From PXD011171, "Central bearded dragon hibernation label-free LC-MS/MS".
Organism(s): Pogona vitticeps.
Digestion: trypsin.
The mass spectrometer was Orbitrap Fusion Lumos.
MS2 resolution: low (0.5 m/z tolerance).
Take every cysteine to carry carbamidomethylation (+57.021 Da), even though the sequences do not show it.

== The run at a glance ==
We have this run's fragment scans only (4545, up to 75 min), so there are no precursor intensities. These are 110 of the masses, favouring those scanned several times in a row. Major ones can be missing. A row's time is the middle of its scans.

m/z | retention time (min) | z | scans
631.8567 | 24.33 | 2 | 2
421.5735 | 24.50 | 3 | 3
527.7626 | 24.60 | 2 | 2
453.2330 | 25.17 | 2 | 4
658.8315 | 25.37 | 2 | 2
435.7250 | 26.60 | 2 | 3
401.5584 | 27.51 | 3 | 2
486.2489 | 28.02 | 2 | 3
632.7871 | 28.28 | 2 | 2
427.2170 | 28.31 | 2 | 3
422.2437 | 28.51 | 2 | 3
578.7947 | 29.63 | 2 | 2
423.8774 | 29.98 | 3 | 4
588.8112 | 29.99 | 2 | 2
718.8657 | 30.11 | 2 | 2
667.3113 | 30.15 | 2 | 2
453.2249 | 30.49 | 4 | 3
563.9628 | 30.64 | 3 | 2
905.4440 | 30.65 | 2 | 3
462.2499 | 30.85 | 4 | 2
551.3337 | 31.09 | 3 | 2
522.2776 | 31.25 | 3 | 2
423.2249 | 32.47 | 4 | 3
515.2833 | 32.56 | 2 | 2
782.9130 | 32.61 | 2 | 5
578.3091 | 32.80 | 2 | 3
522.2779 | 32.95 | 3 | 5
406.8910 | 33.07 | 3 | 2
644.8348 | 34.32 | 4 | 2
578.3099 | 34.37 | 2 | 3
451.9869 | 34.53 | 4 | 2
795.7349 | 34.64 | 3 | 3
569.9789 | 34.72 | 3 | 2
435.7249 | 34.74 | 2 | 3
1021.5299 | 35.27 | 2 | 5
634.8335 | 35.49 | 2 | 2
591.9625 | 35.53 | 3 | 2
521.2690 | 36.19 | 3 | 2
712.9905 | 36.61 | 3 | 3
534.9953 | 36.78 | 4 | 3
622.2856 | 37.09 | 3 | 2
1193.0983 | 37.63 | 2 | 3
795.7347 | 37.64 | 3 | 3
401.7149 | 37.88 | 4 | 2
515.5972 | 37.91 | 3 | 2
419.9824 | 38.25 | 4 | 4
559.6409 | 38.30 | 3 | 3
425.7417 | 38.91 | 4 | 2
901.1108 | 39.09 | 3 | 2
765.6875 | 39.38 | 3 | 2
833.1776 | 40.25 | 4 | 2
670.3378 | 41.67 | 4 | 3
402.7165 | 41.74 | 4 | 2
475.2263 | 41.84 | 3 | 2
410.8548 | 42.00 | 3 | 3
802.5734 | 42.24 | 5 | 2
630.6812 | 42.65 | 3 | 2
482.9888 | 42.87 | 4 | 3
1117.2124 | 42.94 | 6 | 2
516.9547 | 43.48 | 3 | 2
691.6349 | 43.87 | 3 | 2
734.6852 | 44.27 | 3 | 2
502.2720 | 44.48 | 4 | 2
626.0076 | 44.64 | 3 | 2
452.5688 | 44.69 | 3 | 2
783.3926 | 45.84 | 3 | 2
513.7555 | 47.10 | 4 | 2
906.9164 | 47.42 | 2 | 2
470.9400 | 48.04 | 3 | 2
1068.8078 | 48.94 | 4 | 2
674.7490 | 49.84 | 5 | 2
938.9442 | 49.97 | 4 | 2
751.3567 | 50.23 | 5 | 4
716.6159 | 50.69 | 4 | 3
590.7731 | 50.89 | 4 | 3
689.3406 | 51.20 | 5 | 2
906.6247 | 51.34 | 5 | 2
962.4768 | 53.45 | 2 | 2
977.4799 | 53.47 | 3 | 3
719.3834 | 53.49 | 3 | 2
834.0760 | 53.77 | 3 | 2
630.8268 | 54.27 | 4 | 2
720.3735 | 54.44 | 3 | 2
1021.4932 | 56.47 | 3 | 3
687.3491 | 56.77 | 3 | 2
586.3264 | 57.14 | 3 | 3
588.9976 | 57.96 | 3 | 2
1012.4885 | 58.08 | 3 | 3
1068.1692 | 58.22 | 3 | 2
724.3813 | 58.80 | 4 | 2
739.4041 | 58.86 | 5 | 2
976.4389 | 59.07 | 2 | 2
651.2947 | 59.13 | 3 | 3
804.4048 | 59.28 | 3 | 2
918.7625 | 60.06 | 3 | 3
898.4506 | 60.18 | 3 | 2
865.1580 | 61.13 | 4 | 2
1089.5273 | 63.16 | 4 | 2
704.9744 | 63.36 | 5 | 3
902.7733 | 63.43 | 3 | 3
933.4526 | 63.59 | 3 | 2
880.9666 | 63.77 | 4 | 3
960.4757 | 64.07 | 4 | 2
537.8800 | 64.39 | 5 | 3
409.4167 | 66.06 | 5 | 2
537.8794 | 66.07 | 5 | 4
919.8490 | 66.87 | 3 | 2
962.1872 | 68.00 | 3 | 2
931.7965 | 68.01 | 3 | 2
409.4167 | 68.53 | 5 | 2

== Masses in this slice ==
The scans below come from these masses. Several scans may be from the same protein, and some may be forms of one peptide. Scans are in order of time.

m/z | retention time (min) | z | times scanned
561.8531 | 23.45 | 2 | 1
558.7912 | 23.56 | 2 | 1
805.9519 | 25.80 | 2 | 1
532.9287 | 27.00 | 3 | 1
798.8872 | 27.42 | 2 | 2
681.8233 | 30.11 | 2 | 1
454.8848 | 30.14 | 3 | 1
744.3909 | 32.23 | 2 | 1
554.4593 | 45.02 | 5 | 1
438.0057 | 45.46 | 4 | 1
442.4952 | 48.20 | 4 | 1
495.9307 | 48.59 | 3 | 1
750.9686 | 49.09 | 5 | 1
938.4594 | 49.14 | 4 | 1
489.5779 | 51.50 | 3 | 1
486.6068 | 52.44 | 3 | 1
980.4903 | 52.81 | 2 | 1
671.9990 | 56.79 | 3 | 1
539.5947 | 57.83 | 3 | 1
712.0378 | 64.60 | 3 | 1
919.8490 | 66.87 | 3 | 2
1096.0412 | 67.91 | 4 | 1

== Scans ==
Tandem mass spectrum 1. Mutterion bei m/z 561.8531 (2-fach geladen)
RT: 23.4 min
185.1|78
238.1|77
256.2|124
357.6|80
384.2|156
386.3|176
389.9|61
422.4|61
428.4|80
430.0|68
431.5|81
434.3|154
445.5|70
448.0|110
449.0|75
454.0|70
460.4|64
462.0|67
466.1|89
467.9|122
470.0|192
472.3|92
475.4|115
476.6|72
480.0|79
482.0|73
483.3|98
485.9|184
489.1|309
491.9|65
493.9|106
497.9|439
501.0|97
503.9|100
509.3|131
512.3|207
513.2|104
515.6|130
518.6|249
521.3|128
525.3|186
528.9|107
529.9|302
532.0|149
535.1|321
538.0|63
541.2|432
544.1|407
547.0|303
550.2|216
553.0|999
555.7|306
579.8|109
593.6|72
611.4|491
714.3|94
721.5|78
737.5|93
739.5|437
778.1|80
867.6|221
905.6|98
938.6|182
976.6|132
Fragment assignments:
m/z 553.0: parent-18^2
m/z 611.4: y6
m/z 739.5: y7
m/z 489.1: b10^2
m/z 518.6: y10^2
m/z 867.6: y8
m/z 512.3: b5
m/z 470.0: y9^2
m/z 938.6: y9
m/z 386.3: y4
m/z 384.2: b4
m/z 434.3: y8^2
m/z 976.6: b10
m/z 256.2: b3
m/z 905.6: b9
m/z 737.5: b7
m/z 721.5: y7-18
m/z 185.1: b2
m/z 238.1: b3-18
Candidate: SPAKKPKPAAK
How sure: near certain, 99%
Protein: Histone H1.0 (H1-0, A0A6J0T411)

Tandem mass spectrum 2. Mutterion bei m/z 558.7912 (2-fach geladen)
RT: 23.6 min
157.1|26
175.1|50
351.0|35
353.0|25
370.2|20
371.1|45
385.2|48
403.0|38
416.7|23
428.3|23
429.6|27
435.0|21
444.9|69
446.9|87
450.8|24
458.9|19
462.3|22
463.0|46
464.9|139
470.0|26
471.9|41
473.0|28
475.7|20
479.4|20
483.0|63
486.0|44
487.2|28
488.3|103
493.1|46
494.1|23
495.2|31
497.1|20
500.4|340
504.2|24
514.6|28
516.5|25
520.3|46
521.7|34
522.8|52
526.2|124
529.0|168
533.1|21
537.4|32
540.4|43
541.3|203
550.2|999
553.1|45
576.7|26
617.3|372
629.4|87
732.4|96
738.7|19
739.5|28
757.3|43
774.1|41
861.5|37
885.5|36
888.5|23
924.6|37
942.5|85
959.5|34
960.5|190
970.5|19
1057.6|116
Fragment assignments:
m/z 550.2: parent-18^2
m/z 617.3: y5
m/z 500.4: b4
m/z 960.5: y8
m/z 488.3: y4
m/z 732.4: y6
m/z 629.4: b5
m/z 942.5: b8
m/z 175.1: y1
m/z 385.2: b3
m/z 861.5: y7
m/z 924.6: b8-18
m/z 885.5: b7
m/z 739.5: b6-18
m/z 157.1: y1-18
Candidate: RVEDEQKGR
How sure: near certain, 99%
Protein: Ankyrin-2 isoform X3 (ANK2, A0ABM5GJK0)

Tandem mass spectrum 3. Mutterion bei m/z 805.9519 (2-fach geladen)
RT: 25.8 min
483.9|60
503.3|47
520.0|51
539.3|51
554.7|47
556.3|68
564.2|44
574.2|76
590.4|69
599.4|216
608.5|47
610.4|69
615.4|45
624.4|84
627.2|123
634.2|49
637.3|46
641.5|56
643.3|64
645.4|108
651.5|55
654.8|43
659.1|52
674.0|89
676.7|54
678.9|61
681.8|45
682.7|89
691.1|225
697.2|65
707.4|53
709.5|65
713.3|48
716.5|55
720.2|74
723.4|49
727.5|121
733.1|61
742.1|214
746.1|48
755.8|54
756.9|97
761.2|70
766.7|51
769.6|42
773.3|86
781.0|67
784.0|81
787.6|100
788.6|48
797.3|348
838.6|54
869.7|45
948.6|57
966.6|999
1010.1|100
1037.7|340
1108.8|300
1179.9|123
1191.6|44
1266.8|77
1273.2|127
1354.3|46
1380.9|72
Fragment assignments:
m/z 966.6: y9
m/z 797.3: parent-18^2
m/z 1037.7: y10
m/z 1108.8: y11
m/z 691.1: y14^2
m/z 599.4: y5
m/z 1179.9: y12
m/z 627.2: b7-18
m/z 727.5: y6
m/z 645.4: b7
m/z 1266.8: y13
m/z 574.2: b6
m/z 1380.9: y14
m/z 590.4: y12^2
m/z 556.3: b6-18
m/z 709.5: y6-18
m/z 483.9: y9^2
m/z 948.6: y9-18
m/z 503.3: b5
m/z 869.7: y8
Candidate: TENSAAAPAAKPKRAK
How sure: near certain, 99%
Protein: Histone H1.0 (H1-0, A0A6J0T411)

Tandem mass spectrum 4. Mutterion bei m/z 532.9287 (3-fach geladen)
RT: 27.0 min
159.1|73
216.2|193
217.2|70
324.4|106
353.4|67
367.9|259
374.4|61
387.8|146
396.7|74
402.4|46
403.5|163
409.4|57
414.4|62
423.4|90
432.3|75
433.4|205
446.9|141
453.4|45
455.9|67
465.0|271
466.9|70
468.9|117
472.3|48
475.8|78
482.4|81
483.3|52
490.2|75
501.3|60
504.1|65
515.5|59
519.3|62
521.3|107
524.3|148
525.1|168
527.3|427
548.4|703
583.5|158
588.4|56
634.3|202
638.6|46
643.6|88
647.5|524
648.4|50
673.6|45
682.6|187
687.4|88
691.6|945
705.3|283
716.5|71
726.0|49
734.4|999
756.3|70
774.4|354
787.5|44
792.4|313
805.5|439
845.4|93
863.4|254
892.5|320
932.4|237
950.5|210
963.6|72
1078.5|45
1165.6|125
Fragment assignments:
m/z 734.4: y7
m/z 691.6: y14^2
m/z 548.4: y5
m/z 647.5: y6
m/z 805.5: y8
m/z 527.3: parent-18^3
m/z 774.4: b8-18
m/z 892.5: y9
m/z 792.4: b8
m/z 705.3: b7
m/z 367.9: y7^2
m/z 863.4: b9
m/z 932.4: b10-18
m/z 950.5: b10
m/z 433.4: y4
m/z 634.3: b6
m/z 216.2: b2
m/z 682.6: y14-18^2
m/z 403.5: y8^2
m/z 583.5: y12^2
m/z 387.8: b8-18^2
m/z 446.9: y9^2
m/z 1165.6: y12
m/z 324.4: y6^2
m/z 845.4: b9-18
m/z 423.4: b9-18^2
m/z 687.4: b7-18
m/z 482.4: y10^2
m/z 475.8: b10^2
m/z 396.7: b8^2
m/z 963.6: y10
m/z 716.5: y7-18
m/z 466.9: b10-18^2
m/z 353.4: b7^2
m/z 519.3: b5
m/z 501.3: b5-18
m/z 648.4: y6 iso1
m/z 726.0: b15^2
m/z 1078.5: y11
m/z 787.5: y8-18
Candidate: SKSESDASASVDSKAK
How sure: near certain, 99%
Protein: Ankyrin-2 isoform X3 (ANK2, A0ABM5GJK0)

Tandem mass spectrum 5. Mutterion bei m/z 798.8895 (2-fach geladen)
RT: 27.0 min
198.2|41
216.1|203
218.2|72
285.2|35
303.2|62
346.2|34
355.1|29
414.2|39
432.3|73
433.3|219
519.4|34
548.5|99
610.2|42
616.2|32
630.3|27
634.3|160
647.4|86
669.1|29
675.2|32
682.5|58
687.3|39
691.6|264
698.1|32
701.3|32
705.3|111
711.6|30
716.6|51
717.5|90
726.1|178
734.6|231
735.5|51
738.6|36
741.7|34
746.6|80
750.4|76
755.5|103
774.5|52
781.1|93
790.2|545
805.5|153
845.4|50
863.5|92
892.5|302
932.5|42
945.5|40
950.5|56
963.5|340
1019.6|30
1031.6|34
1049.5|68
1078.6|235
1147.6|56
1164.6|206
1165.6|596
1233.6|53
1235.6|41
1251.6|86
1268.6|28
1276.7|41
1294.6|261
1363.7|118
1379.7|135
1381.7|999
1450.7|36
The same neutral mass as scan 4, at another charge and at about the same time. Shared peaks include scan 4's y6, y7, y8, y9, y10, y11, y12 and y14^2.
Fragment assignments:
m/z 1381.7: y14
m/z 1165.6: y12
m/z 790.2: parent-18^2
m/z 963.5: y10
m/z 892.5: y9
m/z 691.6: y14^2
m/z 1294.6: y13
m/z 1078.6: y11
m/z 734.6: y7
m/z 433.3: y4
m/z 1164.6: b12
m/z 216.1: b2
m/z 726.1: b15^2
m/z 634.3: b6
m/z 805.5: y8
m/z 1379.7: b14
m/z 1363.7: y14-18
m/z 705.3: b7
m/z 755.5: y15^2
m/z 548.5: y5
m/z 863.5: b9
m/z 717.5: y7-17 or b15-17^2
m/z 647.4: y6
m/z 1251.6: b13
m/z 432.3: b4
m/z 218.2: y2
m/z 1049.5: b11
m/z 303.2: b3
m/z 950.5: b10
m/z 1233.6: b13-18
m/z 774.5: b8-18
m/z 735.5: y7 iso1
m/z 845.4: b9-18
m/z 932.5: b10-18
m/z 198.2: b2-18
m/z 1276.7: y13-18
m/z 945.5: y10-18
m/z 414.2: b4-18
m/z 687.3: b7-18
m/z 1450.7: b15
m/z 285.2: b3-18
m/z 1031.6: b11-18
m/z 346.2: y3
m/z 519.4: b5
m/z 616.2: b6-18
m/z 630.3: y6-17
Candidate: SKSESDASASVDSKAK
How sure: near certain, 99%
Protein: Ankyrin-2 isoform X3 (ANK2, A0ABM5GJK0)

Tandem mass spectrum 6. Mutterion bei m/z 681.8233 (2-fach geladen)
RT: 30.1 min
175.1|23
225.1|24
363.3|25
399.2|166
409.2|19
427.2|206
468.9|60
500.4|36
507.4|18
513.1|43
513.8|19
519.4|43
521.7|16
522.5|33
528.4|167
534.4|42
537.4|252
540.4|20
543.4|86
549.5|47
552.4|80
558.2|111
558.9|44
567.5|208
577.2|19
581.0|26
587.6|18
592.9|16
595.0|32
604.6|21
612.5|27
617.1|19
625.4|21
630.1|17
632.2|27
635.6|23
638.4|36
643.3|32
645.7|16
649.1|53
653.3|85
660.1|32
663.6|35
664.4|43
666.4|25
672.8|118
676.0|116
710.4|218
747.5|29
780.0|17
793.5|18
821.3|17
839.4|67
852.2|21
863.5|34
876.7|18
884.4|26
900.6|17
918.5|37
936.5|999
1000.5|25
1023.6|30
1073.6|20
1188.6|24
Fragment assignments:
m/z 936.5: y8
m/z 537.4: y9^2
m/z 710.4: y6
m/z 427.2: b4
m/z 528.4: y9-18^2
m/z 399.2: a4
m/z 672.8: parent-18^2
m/z 653.3: b6
m/z 839.4: y7
m/z 468.9: y8^2
m/z 918.5: y8-18
m/z 638.4: y11^2
m/z 500.4: y4
m/z 863.5: b8
m/z 1000.5: b9
m/z 363.3: y3
m/z 625.4: a6
m/z 409.2: b4-18
Candidate: SSDHPEPLHTSR
How sure: near certain, 99%
Protein: Receptor-type tyrosine-protein phosphatase N2 (PTPRN2, A0ABM5GMW9)

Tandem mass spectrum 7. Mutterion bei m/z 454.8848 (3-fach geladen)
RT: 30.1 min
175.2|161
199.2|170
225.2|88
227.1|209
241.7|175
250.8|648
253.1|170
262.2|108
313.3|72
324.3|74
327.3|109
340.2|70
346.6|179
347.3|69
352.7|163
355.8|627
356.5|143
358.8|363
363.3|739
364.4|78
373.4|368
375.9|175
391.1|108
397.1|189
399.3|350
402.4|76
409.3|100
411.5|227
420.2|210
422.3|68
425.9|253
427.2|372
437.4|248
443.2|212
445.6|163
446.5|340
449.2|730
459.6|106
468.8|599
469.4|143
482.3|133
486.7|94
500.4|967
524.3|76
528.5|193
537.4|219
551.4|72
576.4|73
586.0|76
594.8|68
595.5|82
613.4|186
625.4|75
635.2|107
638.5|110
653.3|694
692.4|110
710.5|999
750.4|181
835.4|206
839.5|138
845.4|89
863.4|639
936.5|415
Same neutral mass as scan 6, in a different charge state and at about the same time. The peaks in common include that scan's y3, y4, y6, y7, y8, y8^2, y9^2 and y11^2.
Fragment assignments:
m/z 710.5: y6
m/z 500.4: y4
m/z 363.3: y3
m/z 449.2: parent-18^3
m/z 653.3: b6
m/z 250.8: y4^2
m/z 863.4: b8
m/z 355.8: y6^2
m/z 468.8: y8^2
m/z 936.5: y8
m/z 427.2: b4
m/z 358.8: y9^3
m/z 537.4: y9^2
m/z 420.2: y7^2 or y11-18^3
m/z 528.5: y9-18^2
m/z 397.1: y10^3 or b11^3
m/z 613.4: y5
m/z 750.4: b7
m/z 375.9: b7^2
m/z 175.2: y1
m/z 839.5: y7
m/z 482.3: y4-18
m/z 638.5: y11^2
m/z 692.4: y6-18
m/z 327.3: b6^2
m/z 262.2: y2
m/z 635.2: b6-18
m/z 845.4: b8-18
m/z 364.4: y3 iso1
m/z 524.3: b5
m/z 551.4: b10^2
Candidate: SSDHPEPLHTSR
How sure: near certain, 99%
Protein: Receptor-type tyrosine-protein phosphatase N2 (PTPRN2, A0ABM5GMW9)

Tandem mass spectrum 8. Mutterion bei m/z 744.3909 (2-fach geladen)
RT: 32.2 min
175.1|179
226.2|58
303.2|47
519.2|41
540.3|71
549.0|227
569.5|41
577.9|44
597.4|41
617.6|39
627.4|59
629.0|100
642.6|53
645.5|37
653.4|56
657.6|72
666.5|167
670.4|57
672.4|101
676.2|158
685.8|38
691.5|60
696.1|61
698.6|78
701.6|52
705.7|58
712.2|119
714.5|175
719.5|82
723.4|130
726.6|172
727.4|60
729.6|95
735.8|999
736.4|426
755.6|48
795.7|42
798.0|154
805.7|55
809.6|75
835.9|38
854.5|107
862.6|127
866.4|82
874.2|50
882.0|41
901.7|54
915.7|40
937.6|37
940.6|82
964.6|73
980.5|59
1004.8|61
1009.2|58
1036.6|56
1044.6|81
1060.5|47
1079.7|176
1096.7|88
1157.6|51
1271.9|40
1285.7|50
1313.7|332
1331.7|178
Fragment assignments:
m/z 735.8: parent-18^2
m/z 1313.7: b12
m/z 549.0: y9^2
m/z 175.1: y1
m/z 1079.7: y9-17
m/z 854.5: y7-17
m/z 672.4: y11^2
m/z 629.0: y10^2
m/z 1096.7: y9
m/z 1044.6: b10
m/z 1157.6: b11
m/z 1285.7: a12
m/z 874.2: b8
m/z 597.4: y5-17
Candidate: SGSCPKEQAVLRR
How sure: near certain, 99%
Protein: Ankyrin-2 isoform X3 (ANK2, A0ABM5GJK0)

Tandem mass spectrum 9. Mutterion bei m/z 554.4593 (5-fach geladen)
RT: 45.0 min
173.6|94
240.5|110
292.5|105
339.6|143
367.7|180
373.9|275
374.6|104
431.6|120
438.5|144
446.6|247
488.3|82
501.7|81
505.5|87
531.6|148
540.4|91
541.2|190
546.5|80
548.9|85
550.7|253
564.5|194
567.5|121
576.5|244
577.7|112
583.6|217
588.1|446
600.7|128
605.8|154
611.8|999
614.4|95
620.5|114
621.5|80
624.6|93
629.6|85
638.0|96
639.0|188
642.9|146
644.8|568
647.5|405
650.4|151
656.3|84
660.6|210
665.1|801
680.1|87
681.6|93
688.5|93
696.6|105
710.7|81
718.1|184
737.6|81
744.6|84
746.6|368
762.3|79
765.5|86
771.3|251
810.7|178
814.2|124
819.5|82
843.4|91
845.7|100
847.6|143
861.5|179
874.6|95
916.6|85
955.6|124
Fragment assignments:
m/z 746.6: y6
m/z 446.6: y4
m/z 583.6: y5
m/z 861.5: y7
m/z 531.6: y9^2
m/z 431.6: y7^2
m/z 546.5: b14^3
Candidate: LSEKCDSSLEKDEDASLDYHAISR
How sure: near certain, 99%
Protein: Ankyrin-2 isoform X3 (ANK2, A0ABM5GJK0)

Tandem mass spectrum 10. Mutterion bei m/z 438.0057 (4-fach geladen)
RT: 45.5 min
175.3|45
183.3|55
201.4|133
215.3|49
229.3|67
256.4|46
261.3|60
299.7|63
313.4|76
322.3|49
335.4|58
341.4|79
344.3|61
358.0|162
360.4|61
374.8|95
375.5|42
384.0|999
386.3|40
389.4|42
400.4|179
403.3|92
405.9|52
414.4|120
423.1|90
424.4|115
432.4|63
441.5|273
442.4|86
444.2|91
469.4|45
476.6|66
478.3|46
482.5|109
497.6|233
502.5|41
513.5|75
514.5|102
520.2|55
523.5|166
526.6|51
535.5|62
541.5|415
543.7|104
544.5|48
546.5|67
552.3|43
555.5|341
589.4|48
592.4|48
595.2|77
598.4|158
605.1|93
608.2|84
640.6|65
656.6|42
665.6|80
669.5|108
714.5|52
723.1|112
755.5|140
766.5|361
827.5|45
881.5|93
Fragment assignments:
m/z 384.0: y7^2
m/z 541.5: b5
m/z 766.5: y7
m/z 555.5: y10^2
m/z 441.5: y8^2
m/z 523.5: b5-18
m/z 598.4: y5
m/z 755.5: b7
m/z 414.4: a4
m/z 424.4: b4-18
m/z 669.5: y6
m/z 605.1: y11^2
m/z 881.5: y8
m/z 341.4: b3
m/z 313.4: a3
m/z 513.5: a5
m/z 640.6: b6
m/z 299.7: y5^2
m/z 360.4: y3
m/z 175.3: y1
Candidate: KLVTVVDLDPATHGKR
How sure: near certain, 99%
Protein: Complement C3 (C3, A0ABM5FQH8)

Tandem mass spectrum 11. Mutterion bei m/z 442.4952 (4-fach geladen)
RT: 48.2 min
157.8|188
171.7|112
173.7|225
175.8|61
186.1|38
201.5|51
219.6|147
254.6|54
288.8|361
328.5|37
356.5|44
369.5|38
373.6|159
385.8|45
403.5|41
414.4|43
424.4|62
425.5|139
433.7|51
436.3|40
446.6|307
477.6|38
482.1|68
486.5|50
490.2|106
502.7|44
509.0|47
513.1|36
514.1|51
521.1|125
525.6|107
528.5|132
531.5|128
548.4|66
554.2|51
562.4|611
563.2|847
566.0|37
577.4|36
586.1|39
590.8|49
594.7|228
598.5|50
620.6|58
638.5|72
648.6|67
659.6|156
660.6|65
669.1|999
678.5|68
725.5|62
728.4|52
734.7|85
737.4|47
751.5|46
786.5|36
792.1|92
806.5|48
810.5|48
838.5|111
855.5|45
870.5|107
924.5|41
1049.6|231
Fragment assignments:
m/z 669.1: y11^2
m/z 563.2: y9^2
m/z 446.6: y11^3
m/z 659.6: y5
m/z 528.5: b5 or y13^3
m/z 531.5: y4
m/z 838.5: y7-17
m/z 490.2: y12^3
m/z 792.1: y13^2
m/z 734.7: y12^2
m/z 660.6: y5 iso1
m/z 620.6: y10^2
m/z 855.5: y7
Candidate: ALDMPDRLPVKQDIR
How sure: near certain, 99%
Protein: Ankyrin-2 isoform X3 (ANK2, A0ABM5GJK0)

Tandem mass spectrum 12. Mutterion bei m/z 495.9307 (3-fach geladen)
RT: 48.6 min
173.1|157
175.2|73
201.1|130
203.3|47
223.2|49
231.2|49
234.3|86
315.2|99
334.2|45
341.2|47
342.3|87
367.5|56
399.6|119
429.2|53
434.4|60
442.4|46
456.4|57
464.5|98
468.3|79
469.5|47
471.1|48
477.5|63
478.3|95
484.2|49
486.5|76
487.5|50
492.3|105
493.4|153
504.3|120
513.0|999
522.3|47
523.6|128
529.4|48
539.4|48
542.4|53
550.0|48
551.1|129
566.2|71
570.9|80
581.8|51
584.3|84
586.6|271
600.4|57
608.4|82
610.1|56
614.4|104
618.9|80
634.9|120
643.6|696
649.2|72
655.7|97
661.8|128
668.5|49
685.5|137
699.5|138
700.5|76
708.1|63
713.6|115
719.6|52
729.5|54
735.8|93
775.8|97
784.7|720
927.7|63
Fragment assignments:
m/z 513.0: y9^2
m/z 643.6: y11^2
m/z 586.6: y10^2
m/z 173.1: a2
m/z 685.5: y6
m/z 201.1: b2
m/z 399.6: y7^2
m/z 614.4: y5
m/z 315.2: b3
m/z 464.5: y8^2
m/z 175.2: y1
m/z 708.1: y12^2
m/z 927.7: y8
Candidate: AENFPELAPVRSR
How sure: near certain, 99%
Protein: Ankyrin-2 isoform X3 (ANK2, A0ABM5GJK0)

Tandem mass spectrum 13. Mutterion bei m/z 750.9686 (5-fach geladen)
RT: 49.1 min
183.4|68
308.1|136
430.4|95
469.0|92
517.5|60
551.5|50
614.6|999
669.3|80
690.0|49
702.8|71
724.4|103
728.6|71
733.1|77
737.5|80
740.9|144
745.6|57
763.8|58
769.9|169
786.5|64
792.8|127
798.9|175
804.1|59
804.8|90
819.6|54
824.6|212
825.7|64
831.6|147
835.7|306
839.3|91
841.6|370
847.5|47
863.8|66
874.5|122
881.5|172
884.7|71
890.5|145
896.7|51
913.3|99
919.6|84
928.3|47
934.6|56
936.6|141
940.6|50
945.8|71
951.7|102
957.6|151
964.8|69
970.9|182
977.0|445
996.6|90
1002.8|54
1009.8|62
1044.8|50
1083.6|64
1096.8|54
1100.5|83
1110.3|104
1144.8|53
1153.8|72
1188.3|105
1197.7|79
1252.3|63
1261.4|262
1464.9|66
Fragment assignments:
m/z 614.6: y6
m/z 1261.4: b23^2
m/z 824.6: y8
m/z 798.9: b22^3
m/z 881.5: y9
m/z 957.6: b26^3
m/z 890.5: b24^3
m/z 308.1: y6^2
m/z 874.5: b8
m/z 1188.3: b22-18^2
m/z 1110.3: b20^2
m/z 724.4: b13^2
m/z 430.4: y4
m/z 996.6: y10
m/z 919.6: b25^3
m/z 1100.5: b10
m/z 737.5: b7
m/z 1197.7: b11
m/z 1153.8: b21^2
m/z 825.7: y8 iso1
m/z 1252.3: b23-18^2
m/z 517.5: y5
m/z 896.7: b16^2
m/z 1044.8: b19-18^2
Candidate: MSTKSSDHPEPLHTSRINSISSQFSDGPIPSPSAR
How sure: near certain, 99%
Protein: Receptor-type tyrosine-protein phosphatase N2 (PTPRN2, A0ABM5GMW9)

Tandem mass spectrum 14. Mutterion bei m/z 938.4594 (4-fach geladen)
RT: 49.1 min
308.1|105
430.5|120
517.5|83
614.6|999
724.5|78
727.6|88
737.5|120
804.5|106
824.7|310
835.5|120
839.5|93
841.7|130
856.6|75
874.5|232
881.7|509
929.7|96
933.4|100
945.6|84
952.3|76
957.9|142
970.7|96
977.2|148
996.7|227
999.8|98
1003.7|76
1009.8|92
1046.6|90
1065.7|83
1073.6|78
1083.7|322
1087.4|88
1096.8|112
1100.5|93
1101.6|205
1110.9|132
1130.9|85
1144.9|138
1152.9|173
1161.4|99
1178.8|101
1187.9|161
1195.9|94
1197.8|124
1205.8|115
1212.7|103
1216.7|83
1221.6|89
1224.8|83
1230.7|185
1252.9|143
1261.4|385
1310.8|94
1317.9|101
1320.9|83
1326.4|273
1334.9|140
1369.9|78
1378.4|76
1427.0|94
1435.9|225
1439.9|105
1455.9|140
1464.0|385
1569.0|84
The same neutral mass as scan 13, at another charge and at about the same time. Recurring here: that scan's b26^3, y4, y5, y6, y6^2, y8, y9 and y10.
Fragment assignments:
m/z 614.6: y6
m/z 881.7: y9
m/z 1261.4: b23^2
m/z 1464.0: b27^2
m/z 1083.7: y11
m/z 824.7: y8
m/z 874.5: b8
m/z 996.7: y10
m/z 1435.9: b26^2
m/z 1230.7: y12
m/z 1152.9: y22^2
m/z 957.9: b26^3
m/z 1334.9: b24^2
m/z 1144.9: b21-18^2 or y32^3
m/z 430.5: y4
m/z 737.5: b7
m/z 308.1: y6^2
m/z 1310.8: b12
m/z 1427.0: b26-18^2
m/z 1100.5: b10
m/z 1221.6: y23^2
m/z 727.6: y7
m/z 517.5: y5
m/z 1065.7: y11-18
m/z 724.5: b13^2
m/z 1378.4: b25^2
m/z 856.6: b8-18
Candidate: MSTKSSDHPEPLHTSRINSISSQFSDGPIPSPSAR
How sure: near certain, 99%
Protein: Receptor-type tyrosine-protein phosphatase N2 (PTPRN2, A0ABM5GMW9)

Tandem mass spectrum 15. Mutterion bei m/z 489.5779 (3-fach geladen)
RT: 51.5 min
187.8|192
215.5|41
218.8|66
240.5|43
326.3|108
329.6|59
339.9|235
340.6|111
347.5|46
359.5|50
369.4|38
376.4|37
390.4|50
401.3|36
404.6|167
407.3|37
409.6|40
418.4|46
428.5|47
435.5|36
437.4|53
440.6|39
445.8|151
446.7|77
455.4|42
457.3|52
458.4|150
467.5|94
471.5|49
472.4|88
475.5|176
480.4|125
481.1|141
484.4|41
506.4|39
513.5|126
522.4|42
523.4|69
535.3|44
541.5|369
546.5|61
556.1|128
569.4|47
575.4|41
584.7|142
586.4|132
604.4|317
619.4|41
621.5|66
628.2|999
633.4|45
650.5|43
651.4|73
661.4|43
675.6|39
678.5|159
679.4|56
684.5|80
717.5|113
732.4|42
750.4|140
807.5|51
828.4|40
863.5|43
Fragment assignments:
m/z 604.4: y5
m/z 475.5: y4
m/z 458.4: y4-17
m/z 481.1: y8^2
m/z 750.4: b6
m/z 586.4: y5-18
m/z 717.5: y6
m/z 472.4: y8-18^2
m/z 684.5: y11^2
m/z 621.5: b5
m/z 457.3: y4-18
m/z 863.5: b7
m/z 506.4: b4
Candidate: VKMFDELEQEAK
How sure: near certain, 99%
Protein: Ankyrin-2 isoform X3 (ANK2, A0ABM5GJK0)

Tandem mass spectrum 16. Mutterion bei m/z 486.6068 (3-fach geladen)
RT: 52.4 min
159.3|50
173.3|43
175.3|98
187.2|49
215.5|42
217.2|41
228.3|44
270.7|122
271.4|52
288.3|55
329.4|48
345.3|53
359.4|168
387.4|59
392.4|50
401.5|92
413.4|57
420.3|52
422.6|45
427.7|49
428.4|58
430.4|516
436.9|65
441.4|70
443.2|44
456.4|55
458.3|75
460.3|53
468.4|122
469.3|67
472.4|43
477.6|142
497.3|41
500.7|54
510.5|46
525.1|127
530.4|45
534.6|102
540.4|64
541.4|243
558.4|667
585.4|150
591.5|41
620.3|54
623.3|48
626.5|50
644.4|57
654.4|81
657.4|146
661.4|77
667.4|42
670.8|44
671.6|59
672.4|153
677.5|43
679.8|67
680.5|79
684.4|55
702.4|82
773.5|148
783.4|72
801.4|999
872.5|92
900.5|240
Fragment assignments:
m/z 801.4: b7
m/z 558.4: y5
m/z 430.4: y4
m/z 541.4: y5-17 or b10-18^2
m/z 900.5: b8
m/z 359.4: y3
m/z 672.4: b6
m/z 585.4: b5
m/z 773.5: a7
m/z 657.4: y6
m/z 175.3: y1
m/z 401.5: b7^2
m/z 654.4: b6-18
m/z 783.4: b7-18
m/z 540.4: y5-18
m/z 413.4: y4-17
m/z 288.3: y2
m/z 456.4: b4
m/z 187.2: b2
m/z 329.4: y6^2
Candidate: VSRLESEVQAAIR
How sure: near certain, 99%
Protein: Sidoreflexin (SFXN3, A0ABM5G269)

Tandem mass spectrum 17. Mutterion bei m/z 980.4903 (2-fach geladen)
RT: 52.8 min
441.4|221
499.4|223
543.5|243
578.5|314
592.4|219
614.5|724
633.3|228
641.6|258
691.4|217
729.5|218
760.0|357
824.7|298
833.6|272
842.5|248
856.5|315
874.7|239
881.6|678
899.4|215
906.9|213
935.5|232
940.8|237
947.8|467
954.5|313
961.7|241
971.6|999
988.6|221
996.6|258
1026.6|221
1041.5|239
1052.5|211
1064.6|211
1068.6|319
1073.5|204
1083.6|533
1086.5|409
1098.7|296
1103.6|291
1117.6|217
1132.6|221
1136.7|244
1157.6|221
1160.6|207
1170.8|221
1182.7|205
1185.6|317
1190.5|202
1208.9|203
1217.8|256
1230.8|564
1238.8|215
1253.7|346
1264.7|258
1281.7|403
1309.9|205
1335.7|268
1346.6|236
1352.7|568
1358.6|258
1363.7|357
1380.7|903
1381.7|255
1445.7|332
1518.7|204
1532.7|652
Relative to scan 13, this peptide measures about 1790.84 Da lighter. Shared peaks include that scan's y6, y8, y9 and y10.
Fragment assignments:
m/z 971.6: parent-18^2
m/z 614.5: y6
m/z 881.6: y9
m/z 1532.7: y15
m/z 1230.8: y12
m/z 1083.6: y11
m/z 1445.7: y14
m/z 824.7: y8
m/z 996.6: y10
m/z 1358.6: y13
m/z 1136.7: b11
m/z 441.4: y9^2
Candidate: INSISSQFSDGPIPSPSAR
How sure: near certain, 99%
Protein: Receptor-type tyrosine-protein phosphatase N2 (PTPRN2, A0ABM5GMW9)

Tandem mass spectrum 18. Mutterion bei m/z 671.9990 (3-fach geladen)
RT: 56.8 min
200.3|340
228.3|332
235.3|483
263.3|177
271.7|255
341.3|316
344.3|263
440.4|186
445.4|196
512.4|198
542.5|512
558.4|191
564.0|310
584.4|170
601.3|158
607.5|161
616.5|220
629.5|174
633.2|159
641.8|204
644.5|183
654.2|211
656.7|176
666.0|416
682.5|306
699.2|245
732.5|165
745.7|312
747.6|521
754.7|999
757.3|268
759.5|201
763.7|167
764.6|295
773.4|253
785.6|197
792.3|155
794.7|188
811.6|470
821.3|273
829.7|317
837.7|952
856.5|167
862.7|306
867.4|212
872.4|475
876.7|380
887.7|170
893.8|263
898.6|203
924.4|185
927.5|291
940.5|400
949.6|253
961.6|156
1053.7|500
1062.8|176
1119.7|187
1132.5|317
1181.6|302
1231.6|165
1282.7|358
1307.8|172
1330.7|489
Fragment assignments:
m/z 754.7: y13^2
m/z 1053.7: y9
m/z 235.3: a2
m/z 811.6: y7
m/z 666.0: parent-18^3
m/z 940.5: y8
m/z 876.7: y15^2
m/z 1282.7: y11
m/z 682.5: y6
m/z 1181.6: y10
m/z 641.8: y11^2
m/z 512.4: y4
m/z 263.3: b2
m/z 732.5: b6
m/z 607.5: y5-18
m/z 961.6: b8
Candidate: YVEDPQTQLEEGISHLR
How sure: near certain, 99%
Protein: MICOS complex subunit (APOO, A0A6J0TCS8)

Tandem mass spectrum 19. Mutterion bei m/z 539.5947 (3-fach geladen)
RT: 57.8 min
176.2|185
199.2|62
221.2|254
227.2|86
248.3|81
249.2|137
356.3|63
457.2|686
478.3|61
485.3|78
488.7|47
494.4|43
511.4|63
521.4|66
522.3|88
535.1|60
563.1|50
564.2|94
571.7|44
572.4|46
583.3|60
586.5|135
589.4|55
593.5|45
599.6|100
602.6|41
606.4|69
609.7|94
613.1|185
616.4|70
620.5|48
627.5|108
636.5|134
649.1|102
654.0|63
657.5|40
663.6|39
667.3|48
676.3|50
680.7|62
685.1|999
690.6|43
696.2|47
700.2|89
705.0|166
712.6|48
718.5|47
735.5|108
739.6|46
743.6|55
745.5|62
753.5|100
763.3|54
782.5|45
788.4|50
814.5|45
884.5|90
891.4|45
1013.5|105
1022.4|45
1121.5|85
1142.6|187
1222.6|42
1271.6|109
Fragment assignments:
m/z 685.1: y11^2
m/z 457.2: y11^3 or b4-18
m/z 221.2: a2
m/z 1142.6: y9
m/z 249.2: b2
m/z 636.5: y10^2
m/z 1271.6: y10
m/z 735.5: y12^2
m/z 1013.5: y8
m/z 753.5: y6
m/z 884.5: y7
m/z 1121.5: b9-18
m/z 248.3: y2
m/z 606.4: y5
m/z 478.3: y4
m/z 589.4: y5-17
m/z 571.7: y9^2
Candidate: FTPEEEMFKMVTK
How sure: near certain, 99%
Protein: Ankyrin-2 isoform X3 (ANK2, A0ABM5GJK0)

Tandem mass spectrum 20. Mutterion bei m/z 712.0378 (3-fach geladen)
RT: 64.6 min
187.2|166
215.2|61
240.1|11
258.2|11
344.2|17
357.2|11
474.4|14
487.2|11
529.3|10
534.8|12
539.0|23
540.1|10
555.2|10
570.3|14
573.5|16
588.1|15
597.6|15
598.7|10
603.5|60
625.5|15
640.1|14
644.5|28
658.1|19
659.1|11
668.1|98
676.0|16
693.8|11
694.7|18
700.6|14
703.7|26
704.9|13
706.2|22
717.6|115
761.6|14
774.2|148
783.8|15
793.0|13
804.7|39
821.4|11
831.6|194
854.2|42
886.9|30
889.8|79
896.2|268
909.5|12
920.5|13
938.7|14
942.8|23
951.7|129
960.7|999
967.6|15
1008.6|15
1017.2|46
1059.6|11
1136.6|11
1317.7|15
Fragment assignments:
m/z 960.7: y16^2
m/z 896.2: y15^2
m/z 831.6: y14^2
m/z 187.2: a2
m/z 774.2: y13^2
m/z 951.7: y16-18^2
m/z 717.6: y12^2
m/z 668.1: y11^2
m/z 215.2: b2
m/z 603.5: y10^2
m/z 1017.2: y17^2
m/z 886.9: y15-18^2
m/z 644.5: y6
m/z 539.0: y9^2
m/z 706.2: parent-18^3
Candidate: TLEEDLVEERFEAVVLSR
How sure: near certain, 99%
Protein: Ankyrin-2 isoform X3 (ANK2, A0ABM5GJK0)

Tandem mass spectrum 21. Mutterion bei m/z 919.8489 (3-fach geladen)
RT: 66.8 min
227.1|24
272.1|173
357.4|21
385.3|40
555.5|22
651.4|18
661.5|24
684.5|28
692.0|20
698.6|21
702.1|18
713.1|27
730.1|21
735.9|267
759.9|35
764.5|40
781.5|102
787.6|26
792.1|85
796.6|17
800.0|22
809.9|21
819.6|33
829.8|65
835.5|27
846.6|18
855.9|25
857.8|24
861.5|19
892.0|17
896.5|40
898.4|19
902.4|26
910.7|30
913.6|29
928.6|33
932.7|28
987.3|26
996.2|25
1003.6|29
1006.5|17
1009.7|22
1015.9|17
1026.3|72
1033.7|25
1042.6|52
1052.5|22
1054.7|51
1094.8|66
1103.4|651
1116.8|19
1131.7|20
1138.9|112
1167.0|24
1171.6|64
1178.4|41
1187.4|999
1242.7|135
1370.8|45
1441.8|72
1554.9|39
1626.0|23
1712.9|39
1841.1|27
Fragment assignments:
m/z 1187.4: y23^2
m/z 1103.4: y21^2
m/z 735.9: y21^3
m/z 272.1: b3
m/z 1242.7: y11
m/z 1138.9: y22^2
m/z 781.5: y7
m/z 792.1: y23^3
m/z 1441.8: y13
m/z 1026.3: y19^2
m/z 1171.6: y10
m/z 1042.6: y9
m/z 1054.7: y20^2
m/z 1370.8: y12
m/z 385.3: b4
m/z 764.5: y7-17
m/z 1712.9: y16
m/z 1554.9: y14
m/z 928.6: y8
m/z 1841.1: y17
m/z 1626.0: y15
m/z 555.5: y5
m/z 357.4: a4
Candidate: TGIIPAPGPIQSAIAKAENFPELAPVR
How sure: near certain, 99%
Protein: Ankyrin-2 isoform X3 (ANK2, A0ABM5GJK0)

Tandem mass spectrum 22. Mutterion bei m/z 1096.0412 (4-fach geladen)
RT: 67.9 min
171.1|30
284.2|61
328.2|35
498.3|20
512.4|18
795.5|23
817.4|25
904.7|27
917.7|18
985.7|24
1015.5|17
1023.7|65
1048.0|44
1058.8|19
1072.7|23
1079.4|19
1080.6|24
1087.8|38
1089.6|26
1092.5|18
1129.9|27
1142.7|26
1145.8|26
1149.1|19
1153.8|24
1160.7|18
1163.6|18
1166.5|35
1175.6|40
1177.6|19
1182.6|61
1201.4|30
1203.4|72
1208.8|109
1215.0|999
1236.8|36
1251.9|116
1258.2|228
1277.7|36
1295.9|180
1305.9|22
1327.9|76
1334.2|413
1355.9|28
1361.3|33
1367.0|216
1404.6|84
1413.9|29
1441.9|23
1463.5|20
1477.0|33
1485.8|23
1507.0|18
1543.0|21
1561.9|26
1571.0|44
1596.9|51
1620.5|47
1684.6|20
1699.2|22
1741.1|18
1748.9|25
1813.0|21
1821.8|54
Fragment assignments: no ion series assigned
Candidate: not identified

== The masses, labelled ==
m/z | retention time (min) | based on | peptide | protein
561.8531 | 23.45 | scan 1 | SPAKKPKPAAK | H1-0
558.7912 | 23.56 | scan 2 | RVEDEQKGR | ANK2
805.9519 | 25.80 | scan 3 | TENSAAAPAAKPKRAK | H1-0
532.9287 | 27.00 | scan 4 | SKSESDASASVDSKAK | ANK2
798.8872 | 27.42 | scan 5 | SKSESDASASVDSKAK | ANK2
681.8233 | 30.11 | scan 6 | SSDHPEPLHTSR | PTPRN2
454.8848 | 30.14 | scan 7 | SSDHPEPLHTSR | PTPRN2
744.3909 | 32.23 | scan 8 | SGSCPKEQAVLRR | ANK2
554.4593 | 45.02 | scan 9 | LSEKCDSSLEKDEDASLDYHAISR | ANK2
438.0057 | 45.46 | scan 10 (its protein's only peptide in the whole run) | KLVTVVDLDPATHGKR | Complement C3 (A0ABM5FQH8) (rests on one peptide)
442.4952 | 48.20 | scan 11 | ALDMPDRLPVKQDIR | ANK2
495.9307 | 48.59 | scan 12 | AENFPELAPVRSR | ANK2
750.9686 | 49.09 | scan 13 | MSTKSSDHPEPLHTSRINSISSQFSDGPIPSPSAR | PTPRN2
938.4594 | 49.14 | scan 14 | MSTKSSDHPEPLHTSRINSISSQFSDGPIPSPSAR | PTPRN2
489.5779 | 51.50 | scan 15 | VKMFDELEQEAK | ANK2
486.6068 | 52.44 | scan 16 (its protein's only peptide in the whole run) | VSRLESEVQAAIR | SFXN3 (rests on one peptide)
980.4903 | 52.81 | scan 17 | INSISSQFSDGPIPSPSAR | PTPRN2
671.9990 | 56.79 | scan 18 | YVEDPQTQLEEGISHLR | APOO
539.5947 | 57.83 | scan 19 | FTPEEEMFKMVTK | ANK2
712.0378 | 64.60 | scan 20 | TLEEDLVEERFEAVVLSR | ANK2
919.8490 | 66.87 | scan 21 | TGIIPAPGPIQSAIAKAENFPELAPVR | ANK2
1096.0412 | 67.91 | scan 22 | no label | -

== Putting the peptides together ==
- Scans 1 and 3: 2 peptides of Histone H1.0 (H1-0, A0A6J0T411). These scans cover residues 2-17 and 132-142 of its 192 residues.
- Scans 2, 4, 5, 8, 9, 11, 12, 15, 19, 20 and 21: 10 peptides of Ankyrin-2 isoform X3 (ANK2, A0ABM5GJK0). These scans cover residues 1625-1637, 1714-1731, 1828-1836, 2336-2359, 2432-2460, 2540-2564 and 3364-3394 of its 4127 residues.
- Scans 6, 7, 13, 14 and 17: 3 peptides of Receptor-type tyrosine-protein phosphatase N2 (PTPRN2, A0ABM5GMW9). These scans cover residues 727-761 of its 1068 residues.